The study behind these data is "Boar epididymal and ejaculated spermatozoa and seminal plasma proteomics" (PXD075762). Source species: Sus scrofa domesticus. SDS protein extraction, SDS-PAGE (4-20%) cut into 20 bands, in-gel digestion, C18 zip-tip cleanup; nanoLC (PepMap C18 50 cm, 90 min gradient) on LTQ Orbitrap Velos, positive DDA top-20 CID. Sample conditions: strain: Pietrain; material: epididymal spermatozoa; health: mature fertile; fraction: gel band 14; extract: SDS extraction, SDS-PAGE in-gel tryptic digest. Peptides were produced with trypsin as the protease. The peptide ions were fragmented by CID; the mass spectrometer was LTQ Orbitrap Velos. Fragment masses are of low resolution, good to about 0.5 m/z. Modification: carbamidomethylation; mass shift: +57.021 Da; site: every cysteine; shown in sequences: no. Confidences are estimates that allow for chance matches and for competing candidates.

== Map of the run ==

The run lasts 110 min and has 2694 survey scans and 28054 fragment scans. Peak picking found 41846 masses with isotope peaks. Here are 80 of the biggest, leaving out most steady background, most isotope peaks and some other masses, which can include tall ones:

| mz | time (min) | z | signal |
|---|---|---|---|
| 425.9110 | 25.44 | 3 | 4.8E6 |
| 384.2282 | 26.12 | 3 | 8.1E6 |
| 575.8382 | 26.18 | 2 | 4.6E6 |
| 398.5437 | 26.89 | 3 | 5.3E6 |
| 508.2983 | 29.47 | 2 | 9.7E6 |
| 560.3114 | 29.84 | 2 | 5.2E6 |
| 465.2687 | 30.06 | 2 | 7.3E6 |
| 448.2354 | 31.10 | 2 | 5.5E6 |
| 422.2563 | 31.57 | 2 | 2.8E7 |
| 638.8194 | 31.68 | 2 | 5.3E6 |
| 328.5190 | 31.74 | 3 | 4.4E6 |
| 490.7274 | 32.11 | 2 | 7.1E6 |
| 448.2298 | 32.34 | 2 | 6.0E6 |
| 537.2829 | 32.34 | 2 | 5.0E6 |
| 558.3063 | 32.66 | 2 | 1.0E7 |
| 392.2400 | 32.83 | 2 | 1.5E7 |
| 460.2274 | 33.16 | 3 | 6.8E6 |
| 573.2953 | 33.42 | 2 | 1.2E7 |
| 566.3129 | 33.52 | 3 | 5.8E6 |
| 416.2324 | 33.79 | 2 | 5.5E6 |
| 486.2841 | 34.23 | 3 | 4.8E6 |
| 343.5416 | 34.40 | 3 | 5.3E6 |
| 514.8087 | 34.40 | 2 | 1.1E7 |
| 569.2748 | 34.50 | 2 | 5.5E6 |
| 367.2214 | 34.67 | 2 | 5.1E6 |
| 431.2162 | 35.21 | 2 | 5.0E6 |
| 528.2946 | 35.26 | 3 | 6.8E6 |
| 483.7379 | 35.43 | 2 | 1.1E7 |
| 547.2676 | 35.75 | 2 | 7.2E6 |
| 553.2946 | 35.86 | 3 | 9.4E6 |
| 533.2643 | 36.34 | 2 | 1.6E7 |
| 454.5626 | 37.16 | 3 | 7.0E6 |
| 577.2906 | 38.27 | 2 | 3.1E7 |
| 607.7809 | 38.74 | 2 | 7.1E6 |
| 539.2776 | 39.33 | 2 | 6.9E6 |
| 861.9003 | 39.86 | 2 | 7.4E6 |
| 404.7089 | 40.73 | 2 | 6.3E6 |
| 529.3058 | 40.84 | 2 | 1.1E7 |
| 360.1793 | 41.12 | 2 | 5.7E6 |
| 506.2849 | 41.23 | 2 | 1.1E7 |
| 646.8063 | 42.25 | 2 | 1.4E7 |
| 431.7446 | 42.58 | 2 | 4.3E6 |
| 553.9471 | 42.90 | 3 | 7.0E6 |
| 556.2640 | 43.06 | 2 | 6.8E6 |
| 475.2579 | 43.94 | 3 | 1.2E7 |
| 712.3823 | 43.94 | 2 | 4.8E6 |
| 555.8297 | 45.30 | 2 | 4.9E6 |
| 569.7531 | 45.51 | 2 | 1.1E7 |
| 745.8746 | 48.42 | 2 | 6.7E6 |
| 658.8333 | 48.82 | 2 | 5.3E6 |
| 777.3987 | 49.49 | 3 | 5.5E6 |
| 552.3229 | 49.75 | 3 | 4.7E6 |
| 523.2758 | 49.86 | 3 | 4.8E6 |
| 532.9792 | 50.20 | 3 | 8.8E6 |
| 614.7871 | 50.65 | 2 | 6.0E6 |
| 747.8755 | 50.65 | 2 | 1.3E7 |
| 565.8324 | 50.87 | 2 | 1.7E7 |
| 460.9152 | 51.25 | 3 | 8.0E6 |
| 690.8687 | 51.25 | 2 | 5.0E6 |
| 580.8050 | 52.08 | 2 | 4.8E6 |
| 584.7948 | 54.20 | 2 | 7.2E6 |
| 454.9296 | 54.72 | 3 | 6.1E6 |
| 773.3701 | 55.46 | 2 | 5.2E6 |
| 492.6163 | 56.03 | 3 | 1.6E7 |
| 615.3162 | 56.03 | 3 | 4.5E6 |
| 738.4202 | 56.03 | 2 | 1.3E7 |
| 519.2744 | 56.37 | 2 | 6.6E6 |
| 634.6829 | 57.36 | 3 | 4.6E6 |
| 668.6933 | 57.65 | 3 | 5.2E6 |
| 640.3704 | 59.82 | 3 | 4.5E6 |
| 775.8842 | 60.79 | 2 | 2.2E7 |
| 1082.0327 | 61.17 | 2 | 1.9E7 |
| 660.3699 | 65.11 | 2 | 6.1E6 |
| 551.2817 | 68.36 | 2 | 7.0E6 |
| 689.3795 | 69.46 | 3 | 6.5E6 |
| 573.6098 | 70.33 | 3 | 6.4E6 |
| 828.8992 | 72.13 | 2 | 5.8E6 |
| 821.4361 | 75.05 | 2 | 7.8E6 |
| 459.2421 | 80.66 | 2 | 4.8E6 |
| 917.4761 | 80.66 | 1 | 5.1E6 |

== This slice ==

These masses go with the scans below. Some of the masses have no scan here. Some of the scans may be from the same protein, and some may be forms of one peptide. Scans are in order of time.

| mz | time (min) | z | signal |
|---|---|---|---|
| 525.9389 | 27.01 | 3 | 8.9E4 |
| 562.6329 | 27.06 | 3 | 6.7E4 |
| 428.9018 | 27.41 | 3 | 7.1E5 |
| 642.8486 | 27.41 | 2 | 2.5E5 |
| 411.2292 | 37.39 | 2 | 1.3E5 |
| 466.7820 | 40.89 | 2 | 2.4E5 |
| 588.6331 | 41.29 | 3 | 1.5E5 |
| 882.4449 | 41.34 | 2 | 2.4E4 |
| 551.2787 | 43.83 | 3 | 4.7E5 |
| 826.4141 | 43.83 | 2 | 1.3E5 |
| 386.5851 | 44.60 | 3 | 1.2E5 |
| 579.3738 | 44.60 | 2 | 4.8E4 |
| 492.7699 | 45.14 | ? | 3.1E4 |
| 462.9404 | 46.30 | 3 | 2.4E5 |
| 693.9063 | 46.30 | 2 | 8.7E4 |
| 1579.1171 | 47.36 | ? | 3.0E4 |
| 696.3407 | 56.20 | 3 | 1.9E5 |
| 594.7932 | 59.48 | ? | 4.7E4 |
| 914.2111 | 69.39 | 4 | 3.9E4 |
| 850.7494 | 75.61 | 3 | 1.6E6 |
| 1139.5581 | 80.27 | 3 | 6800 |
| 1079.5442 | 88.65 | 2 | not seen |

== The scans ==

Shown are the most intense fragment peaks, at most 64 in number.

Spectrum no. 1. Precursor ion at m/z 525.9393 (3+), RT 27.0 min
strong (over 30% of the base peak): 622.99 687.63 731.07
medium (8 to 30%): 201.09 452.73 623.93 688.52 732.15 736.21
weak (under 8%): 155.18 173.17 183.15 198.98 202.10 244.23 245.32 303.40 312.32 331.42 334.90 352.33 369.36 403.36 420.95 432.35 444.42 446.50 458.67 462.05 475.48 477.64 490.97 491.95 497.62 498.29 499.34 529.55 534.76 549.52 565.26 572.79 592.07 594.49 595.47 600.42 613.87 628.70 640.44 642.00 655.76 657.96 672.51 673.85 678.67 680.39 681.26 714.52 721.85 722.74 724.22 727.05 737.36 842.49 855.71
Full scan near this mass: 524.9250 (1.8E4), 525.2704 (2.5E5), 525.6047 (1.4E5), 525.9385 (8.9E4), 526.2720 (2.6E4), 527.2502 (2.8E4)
ID: LSEGFSIHTRDSPK selected as M+2 (firm, 99%)
Interpreted peaks: b2+ (201.09), b3-H2O+ (312.32), y3+ (331.42), y6++ (352.33), y7++ (420.95), y4+ (446.50), y8++ (477.64), y10++ (594.49), y12++ (687.63), b13++ (714.52), y13++ (731.07)

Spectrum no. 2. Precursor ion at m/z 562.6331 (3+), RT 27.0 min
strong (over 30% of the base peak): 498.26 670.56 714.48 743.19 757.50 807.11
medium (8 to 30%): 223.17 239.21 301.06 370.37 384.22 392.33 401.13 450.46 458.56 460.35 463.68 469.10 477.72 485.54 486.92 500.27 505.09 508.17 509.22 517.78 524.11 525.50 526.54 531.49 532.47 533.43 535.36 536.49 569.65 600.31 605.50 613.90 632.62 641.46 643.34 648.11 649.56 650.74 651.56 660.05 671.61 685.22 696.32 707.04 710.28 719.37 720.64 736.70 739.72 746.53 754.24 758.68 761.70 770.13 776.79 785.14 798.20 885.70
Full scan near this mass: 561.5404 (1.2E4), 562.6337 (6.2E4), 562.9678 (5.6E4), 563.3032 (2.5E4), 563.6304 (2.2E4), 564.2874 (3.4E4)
ID: LAGKLACGGGSRPAGASR (tentative, 40%)
Interpreted peaks: b4+ (370.37), y10++ (458.56), y11++ or b11++ (486.92), b7-H2O+ or y7-H2O+ (696.32), y7+ or b7+ (714.48)

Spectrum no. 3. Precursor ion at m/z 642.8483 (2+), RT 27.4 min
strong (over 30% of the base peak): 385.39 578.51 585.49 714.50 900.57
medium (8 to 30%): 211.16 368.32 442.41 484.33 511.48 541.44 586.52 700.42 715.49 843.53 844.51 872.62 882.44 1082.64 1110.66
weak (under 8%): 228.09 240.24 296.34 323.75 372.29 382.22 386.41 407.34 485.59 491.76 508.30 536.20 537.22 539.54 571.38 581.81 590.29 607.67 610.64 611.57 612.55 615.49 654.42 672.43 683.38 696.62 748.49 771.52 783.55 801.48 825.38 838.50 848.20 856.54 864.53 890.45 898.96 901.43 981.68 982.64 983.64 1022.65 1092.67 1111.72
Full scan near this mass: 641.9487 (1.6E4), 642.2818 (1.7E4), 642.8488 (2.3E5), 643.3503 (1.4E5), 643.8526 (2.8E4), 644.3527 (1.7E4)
ID: EGVREETVPLR (firm, 99%)
Interpreted peaks: y3-NH3+ (368.32), y3+ (385.39), y3+ 13C (386.41), b4+ (442.41), y4+ (484.33), b5+ (571.38), y10++ (578.51), y5+ (585.49), y5+ 13C (586.52), a6+ (672.43), b6-NH3+ (683.38), b6+ (700.42), y6+ (714.50), y6+ 13C (715.49), b7-H2O+ (783.55), b7+ (801.48), y7+ (843.53), y7+ 13C (844.51), a8+ (872.62), b8-H2O+ (882.44), b8+ (900.57), b8+ 13C (901.43), y8-H2O+ (981.68), y8-NH3+ (982.64), y8-NH3+ 13C (983.64), a10+ (1082.64), b10-H2O+ (1092.67), b10+ (1110.66), b10+ 13C (1111.72)

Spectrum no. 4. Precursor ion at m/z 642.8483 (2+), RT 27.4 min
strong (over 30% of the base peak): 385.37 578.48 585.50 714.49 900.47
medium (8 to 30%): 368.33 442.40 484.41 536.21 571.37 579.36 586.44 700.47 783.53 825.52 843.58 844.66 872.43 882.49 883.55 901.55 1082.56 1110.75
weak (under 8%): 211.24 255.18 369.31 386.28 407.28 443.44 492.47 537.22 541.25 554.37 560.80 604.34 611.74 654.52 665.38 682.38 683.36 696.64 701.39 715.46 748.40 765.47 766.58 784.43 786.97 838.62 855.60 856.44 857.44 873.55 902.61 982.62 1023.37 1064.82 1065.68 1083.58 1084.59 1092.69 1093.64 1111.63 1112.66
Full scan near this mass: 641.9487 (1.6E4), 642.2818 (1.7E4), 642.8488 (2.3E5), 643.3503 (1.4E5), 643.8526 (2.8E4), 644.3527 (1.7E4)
The same precursor as scan 3 and at about the same time. Shared peaks include scan 3's b8+, b10+, y3+, y4+, y5+, y6+, y7+ and y10++.
ID: EGVREETVPLR (firm, 99%)
Interpreted peaks: y3-NH3+ (368.33), y3-NH3+ 13C (369.31), y3+ (385.37), y3+ 13C (386.28), b4+ (442.40), y4+ (484.41), b5-NH3+ (554.37), b5+ (571.37), y10++ (578.48), y5+ (585.50), y5+ 13C (586.44), b6-H2O+ (682.38), b6+ (700.47), b6+ 13C (701.39), y6+ (714.49), y6+ 13C (715.46), b7-H2O+ (783.53), y7-H2O+ (825.52), y7+ (843.58), y7+ 13C (844.66), b8-H2O+ (882.49), b8+ (900.47), b8+ 13C (901.55), y8-NH3+ (982.62), b10-H2O+ (1092.69), b10-NH3+ (1093.64), b10+ (1110.75), b10+ 13C (1111.63)

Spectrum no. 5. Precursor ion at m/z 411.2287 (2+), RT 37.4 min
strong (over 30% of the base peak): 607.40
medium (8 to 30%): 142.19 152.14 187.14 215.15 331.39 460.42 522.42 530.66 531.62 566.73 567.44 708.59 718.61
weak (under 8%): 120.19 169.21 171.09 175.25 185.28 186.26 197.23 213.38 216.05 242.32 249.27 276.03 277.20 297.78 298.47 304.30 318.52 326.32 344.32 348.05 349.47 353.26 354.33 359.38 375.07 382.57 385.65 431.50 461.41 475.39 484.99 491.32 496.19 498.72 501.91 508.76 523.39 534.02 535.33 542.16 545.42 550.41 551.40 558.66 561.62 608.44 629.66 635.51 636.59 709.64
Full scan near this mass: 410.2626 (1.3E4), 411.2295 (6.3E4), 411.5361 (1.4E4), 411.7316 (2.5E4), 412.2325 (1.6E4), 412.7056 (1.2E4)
ID: LTFEGVR (fair, 80%)
Interpreted peaks: immonium F (120.19), y1+ (175.25), a2+ (187.14), b2-H2O+ (197.23), b2+ (215.15), y3+ (331.39), b3-H2O+ (344.32), y4+ (460.42), y4+ 13C (461.41), b4+ (491.32), y5+ (607.40), y5+ 13C (608.44), y6+ (708.59), y6+ 13C (709.64)

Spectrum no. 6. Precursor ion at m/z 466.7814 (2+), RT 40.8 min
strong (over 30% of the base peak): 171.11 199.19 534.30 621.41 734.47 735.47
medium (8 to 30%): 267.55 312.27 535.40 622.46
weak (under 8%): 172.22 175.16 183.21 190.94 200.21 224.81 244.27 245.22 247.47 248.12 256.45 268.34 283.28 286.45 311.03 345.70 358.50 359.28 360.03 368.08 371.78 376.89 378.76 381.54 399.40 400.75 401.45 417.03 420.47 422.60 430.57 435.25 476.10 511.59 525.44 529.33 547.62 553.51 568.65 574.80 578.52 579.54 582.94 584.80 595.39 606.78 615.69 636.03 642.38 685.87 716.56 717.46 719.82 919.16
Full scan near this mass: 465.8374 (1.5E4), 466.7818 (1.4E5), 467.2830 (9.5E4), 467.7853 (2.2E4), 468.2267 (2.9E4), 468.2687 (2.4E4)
ID: VVLSPYVR (firm, 99%)
Interpreted peaks: a2+ (171.11), y1+ (175.16), b2+ (199.19), y4++ (267.55), b3+ (312.27), b4+ (399.40), y4+ (534.30), y4+ 13C (535.40), y5+ (621.41), y5+ 13C (622.46), y6+ (734.47), y6+ 13C (735.47)

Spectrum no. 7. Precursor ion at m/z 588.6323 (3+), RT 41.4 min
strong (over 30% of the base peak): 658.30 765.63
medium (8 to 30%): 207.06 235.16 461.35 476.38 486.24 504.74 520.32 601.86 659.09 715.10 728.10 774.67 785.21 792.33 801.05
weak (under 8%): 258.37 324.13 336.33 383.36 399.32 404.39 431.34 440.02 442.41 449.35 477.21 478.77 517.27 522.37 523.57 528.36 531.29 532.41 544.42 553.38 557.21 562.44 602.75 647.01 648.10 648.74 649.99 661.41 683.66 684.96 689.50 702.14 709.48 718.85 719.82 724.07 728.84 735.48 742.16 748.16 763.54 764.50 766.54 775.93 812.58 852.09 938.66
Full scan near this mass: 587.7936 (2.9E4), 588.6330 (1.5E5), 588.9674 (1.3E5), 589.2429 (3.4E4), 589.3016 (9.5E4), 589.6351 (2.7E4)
ID: YATLIYTNYEAGKEK (firm, 99%)
Interpreted peaks: a2+ (207.06), b2+ (235.16), b4+ (449.35), y4+ (461.35), y9++ (520.32), y5+ (532.41), b5+ (562.44), y10++ (601.86), y11++ (658.30), y6+ (661.41), y12++ (715.10), y13++ (765.63)

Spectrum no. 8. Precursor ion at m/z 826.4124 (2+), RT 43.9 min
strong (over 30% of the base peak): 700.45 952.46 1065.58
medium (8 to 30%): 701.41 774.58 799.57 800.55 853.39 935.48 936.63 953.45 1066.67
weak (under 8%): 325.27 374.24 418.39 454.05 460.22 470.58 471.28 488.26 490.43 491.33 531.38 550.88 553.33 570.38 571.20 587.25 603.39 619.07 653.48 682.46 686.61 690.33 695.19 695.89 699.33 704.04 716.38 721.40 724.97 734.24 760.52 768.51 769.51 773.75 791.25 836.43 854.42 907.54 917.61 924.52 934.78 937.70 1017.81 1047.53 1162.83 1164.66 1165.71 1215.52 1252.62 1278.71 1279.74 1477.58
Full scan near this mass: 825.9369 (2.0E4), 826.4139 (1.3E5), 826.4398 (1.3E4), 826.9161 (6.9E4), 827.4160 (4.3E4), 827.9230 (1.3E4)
ID: NMQNVEHVPLSLDR (firm, 99%)
Interpreted peaks: b3+ (374.24), a4+ (460.22), b4-NH3+ (471.28), b4+ (488.26), y4+ (490.43), y4+ 13C (491.33), b5-NH3+ (570.38), b5-NH3+ 13C (571.20), b5+ (587.25), y5+ (603.39), y6-H2O+ (682.46), b6-NH3+ (699.33), y6+ (700.45), y6+ 13C (701.41), y12++ (704.04), b6+ (716.38), y13++ (769.51), y7+ (799.57), y7+ 13C (800.55), b7-NH3+ (836.43), b7+ (853.39), b7+ 13C (854.42), a8+ (924.52), b8-NH3+ (935.48), y8+ (936.63), y8+ 13C (937.70), b8+ (952.46), b8+ 13C (953.45), y9-H2O+ (1047.53), y9+ (1065.58), y9+ 13C (1066.67), y10+ (1164.66), y10+ 13C (1165.71), y11+ (1278.71), y11+ 13C (1279.74)

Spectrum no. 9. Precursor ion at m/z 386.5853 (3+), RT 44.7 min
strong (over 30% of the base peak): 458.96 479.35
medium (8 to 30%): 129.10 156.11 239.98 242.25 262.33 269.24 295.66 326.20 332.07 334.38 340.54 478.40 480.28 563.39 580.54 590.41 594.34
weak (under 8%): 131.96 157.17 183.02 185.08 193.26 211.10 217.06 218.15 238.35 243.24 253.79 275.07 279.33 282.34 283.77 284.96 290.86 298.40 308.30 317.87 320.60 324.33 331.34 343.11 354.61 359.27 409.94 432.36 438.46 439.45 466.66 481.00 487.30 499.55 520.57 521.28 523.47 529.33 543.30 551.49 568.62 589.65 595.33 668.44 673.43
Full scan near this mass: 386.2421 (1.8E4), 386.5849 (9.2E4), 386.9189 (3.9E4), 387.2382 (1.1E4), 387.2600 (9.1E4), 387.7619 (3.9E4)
ID: LKPLVQPLLH (firm, 98%)
Interpreted peaks: y1+ (156.11), b2+ (242.25), y2+ (269.24), b6++ (340.54), y8++ (458.96), y4+ (479.35), y4+ 13C (480.28), b5+ (551.49), y5-NH3+ (590.41)

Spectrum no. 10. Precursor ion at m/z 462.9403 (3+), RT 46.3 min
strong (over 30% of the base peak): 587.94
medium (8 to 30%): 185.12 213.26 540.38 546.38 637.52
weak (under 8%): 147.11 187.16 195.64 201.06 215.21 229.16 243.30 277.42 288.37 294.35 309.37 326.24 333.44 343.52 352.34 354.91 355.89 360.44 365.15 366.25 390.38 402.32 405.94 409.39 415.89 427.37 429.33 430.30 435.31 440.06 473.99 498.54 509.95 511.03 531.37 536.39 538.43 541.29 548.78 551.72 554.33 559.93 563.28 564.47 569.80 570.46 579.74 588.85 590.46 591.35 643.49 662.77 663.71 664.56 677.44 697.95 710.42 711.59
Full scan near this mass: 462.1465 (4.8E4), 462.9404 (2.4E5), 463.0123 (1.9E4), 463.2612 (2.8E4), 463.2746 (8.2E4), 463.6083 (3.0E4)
ID: LVLDRISSLSQR (firm, 99%)
Interpreted peaks: a2+ (185.12), b2+ (213.26), b3+ (326.24), b6++ (355.89), y8++ (473.99), y9++ (531.37), y10++ (587.94), y5+ (590.46), y5+ 13C (591.35), y11++ (637.52), b6+ (710.42), b6+ 13C (711.59)

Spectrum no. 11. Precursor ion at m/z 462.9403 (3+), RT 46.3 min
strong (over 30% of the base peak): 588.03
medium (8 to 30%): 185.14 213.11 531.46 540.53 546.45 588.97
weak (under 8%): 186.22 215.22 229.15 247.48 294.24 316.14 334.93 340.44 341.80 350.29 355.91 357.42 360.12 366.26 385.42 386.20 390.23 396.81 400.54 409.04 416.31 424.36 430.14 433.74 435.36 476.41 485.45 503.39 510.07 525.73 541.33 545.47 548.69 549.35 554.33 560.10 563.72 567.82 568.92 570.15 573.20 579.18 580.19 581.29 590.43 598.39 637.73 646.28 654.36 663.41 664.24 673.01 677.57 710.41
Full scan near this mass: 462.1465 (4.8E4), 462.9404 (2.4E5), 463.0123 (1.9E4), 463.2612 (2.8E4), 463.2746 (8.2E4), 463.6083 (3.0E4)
Same precursor as scan 10 and at about the same time. The peaks in common include that scan's b2+, b6+, b6++, y9++ and y10++.
ID: LVLDRISSLSQR (firm, 99%)
Interpreted peaks: a2+ (185.14), b2+ (213.11), b6++ (355.91), y4+ (503.39), y9++ (531.46), y10++ (588.03), y6+ (677.57), b6+ (710.41)

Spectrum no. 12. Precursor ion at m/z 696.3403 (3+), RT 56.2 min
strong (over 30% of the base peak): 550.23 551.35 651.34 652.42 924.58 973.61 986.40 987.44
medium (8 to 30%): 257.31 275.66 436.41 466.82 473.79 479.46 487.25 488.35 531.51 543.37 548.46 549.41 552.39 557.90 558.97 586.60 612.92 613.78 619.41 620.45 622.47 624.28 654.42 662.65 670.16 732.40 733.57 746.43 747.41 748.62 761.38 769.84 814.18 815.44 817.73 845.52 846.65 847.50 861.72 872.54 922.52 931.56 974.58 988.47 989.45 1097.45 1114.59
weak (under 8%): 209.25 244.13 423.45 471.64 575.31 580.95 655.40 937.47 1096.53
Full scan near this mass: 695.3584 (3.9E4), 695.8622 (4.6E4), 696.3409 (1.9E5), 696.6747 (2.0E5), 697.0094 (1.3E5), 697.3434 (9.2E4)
ID: SHEVPTPPLHNSATVQGCR (tentative, 50%)
Interpreted peaks: b5++ (275.66), b8++ (423.45), b10++ (548.46), b5+ (550.23), y5+ (619.41), b6+ (651.34), y14++ (769.84), b8+ (845.52)

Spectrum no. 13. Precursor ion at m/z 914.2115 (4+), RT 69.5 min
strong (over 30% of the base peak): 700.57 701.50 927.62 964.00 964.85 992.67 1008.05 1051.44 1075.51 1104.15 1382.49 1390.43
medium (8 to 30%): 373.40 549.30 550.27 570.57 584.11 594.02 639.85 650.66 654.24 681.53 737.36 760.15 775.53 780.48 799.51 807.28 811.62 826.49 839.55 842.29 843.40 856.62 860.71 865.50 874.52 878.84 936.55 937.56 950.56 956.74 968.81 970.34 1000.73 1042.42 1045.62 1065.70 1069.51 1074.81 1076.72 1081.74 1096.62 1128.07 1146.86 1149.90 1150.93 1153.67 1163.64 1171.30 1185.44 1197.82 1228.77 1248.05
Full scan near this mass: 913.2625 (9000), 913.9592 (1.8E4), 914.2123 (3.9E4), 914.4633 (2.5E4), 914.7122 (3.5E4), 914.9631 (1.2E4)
ID: AGGSASAM[Oxidation]LQPLLDNQVGFKNMQNVEHVPLSLDR selected as M+1 (tentative, 60%); or AGGSASAMLQP[Oxidation]LLDNQVGFKNMQNVEHVPLSLDR selected as M+1 (speculative, 20%); or AGGSASAMLQPLLDNQVGFKNM[Oxidation]QNVEHVPLSLDR selected as M+1 (speculative, 15%)
The fragments leave the site open.
Interpreted peaks for the leading candidate: y11++ (639.85), y6+ (700.57), y6+ 13C (701.50), y7+ (799.51), y14++ or b17-H2O++ (826.49), y8+ (936.55), y16++ (964.00), y17++ (992.67), y18++ (1042.42), y27+++ (1051.44), y9+ (1065.70), y29+++ (1104.15), y24++ (1382.49)

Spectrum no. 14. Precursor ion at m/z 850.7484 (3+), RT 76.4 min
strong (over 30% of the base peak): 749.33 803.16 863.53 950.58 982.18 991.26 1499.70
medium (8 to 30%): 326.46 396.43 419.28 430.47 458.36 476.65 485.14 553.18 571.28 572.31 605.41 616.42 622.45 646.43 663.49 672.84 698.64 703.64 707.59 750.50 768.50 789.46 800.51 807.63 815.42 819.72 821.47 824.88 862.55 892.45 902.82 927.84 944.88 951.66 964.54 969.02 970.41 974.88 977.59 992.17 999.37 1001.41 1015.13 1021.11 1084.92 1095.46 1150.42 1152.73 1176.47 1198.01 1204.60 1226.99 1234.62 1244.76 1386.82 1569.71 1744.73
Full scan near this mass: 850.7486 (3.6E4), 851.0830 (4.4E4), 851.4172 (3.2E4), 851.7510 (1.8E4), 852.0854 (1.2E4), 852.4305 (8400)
ID: unassigned

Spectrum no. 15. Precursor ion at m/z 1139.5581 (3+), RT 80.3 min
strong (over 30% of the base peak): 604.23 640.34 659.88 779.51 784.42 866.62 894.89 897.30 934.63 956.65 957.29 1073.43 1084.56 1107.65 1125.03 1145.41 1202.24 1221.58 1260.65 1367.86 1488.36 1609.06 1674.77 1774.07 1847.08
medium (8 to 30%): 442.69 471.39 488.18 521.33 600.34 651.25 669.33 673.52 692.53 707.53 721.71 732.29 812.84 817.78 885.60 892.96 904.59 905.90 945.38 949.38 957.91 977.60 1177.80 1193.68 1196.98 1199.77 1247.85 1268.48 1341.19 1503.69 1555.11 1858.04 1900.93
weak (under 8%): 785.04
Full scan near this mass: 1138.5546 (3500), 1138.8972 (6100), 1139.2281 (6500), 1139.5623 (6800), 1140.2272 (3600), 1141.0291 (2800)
ID: no peptide assigned

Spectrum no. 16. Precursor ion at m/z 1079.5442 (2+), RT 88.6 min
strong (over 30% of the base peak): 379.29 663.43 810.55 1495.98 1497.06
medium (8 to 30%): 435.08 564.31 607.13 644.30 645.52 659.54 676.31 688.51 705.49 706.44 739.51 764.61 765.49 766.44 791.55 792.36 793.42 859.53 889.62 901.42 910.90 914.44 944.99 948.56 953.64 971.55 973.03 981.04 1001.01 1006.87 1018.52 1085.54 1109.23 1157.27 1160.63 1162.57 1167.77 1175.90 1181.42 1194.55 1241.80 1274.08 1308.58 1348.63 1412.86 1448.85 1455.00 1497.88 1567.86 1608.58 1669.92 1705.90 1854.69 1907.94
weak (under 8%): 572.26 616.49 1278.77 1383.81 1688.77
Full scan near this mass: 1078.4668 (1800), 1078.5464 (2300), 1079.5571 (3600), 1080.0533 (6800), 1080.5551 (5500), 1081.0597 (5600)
ID: IHQVLNPSCLDAFPLLSAY (good, 90%)
Interpreted peaks: b3+ (379.29), y6+ (663.43), b6-NH3+ (688.51), b6+ (705.49), y7+ (810.55), b8+ (889.62), b17++ (953.64), b10+ (1162.57), b12+ (1348.63), b13+ (1495.98), b13+ 13C (1497.06), y14+ (1567.86), b15-NH3+ (1688.77), b15+ (1705.90), y17+ (1907.94)

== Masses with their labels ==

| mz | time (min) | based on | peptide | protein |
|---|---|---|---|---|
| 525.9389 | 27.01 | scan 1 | LSEGFSIHTRDSPK selected as M+2 | Proteasome subunit beta (A0A480LMY7) |
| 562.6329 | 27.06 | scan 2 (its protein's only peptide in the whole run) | LAGKLACGGGSRPAGASR (only a guess) | MGMT, if the peptide is right (rests on one peptide) |
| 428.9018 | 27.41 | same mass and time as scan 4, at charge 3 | EGVREETVPLR | Proteasome subunit beta (A0A480LMY7) |
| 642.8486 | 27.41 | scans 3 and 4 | EGVREETVPLR | Proteasome subunit beta (A0A480LMY7) |
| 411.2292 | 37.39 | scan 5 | LTFEGVR (uncertain) | a variant or close relative of ZAN, if the peptide is right |
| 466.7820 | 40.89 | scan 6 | VVLSPYVR | ZAN |
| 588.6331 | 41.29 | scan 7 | YATLIYTNYEAGKEK | GSTP1 |
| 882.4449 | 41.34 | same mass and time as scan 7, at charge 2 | YATLIYTNYEAGKEK | GSTP1 |
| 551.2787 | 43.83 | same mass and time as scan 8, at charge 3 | NMQNVEHVPLSLDR | Proteasome subunit beta (A0A480LMY7) |
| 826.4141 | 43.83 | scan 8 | NMQNVEHVPLSLDR | Proteasome subunit beta (A0A480LMY7) |
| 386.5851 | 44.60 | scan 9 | LKPLVQPLLH | glutathione transferase (A0A4X1V286) |
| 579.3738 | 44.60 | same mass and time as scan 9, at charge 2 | LKPLVQPLLH | glutathione transferase (A0A4X1V286) |
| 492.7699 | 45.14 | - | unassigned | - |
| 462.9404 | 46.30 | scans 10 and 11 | LVLDRISSLSQR | MMEL1 |
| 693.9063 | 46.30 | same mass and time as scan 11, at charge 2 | LVLDRISSLSQR | MMEL1 |
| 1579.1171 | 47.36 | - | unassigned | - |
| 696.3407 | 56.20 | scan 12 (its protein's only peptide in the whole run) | SHEVPTPPLHNSATVQGCR (only a guess) | Fibrinogen C-terminal domain-containing protein (A0A8D1GB46), if the peptide is right (rests on one peptide) |
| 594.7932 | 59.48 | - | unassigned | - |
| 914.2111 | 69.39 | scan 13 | AGGSASAM[Oxidation]LQPLLDNQVGFKNMQNVEHVPLSLDR selected as M+1 (site uncertain) | Proteasome subunit beta (A0A480LMY7) |
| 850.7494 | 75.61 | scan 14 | unassigned | - |
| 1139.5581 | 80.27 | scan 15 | unassigned | - |
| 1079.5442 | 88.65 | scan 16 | IHQVLNPSCLDAFPLLSAY | GSTP1 |

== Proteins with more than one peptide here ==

- Scans 1, 3, 4, 8 and 13: 4 peptides of Proteasome subunit beta (A0A480LMY7). These scans cover residues 71-84, 179-212 and 243-253 of its 255 residues.
- Scans 7 and 16: 2 peptides of Glutathione S-transferase P (GSTP1, P80031). These scans cover residues 101-115 and 159-177 of its 207 residues.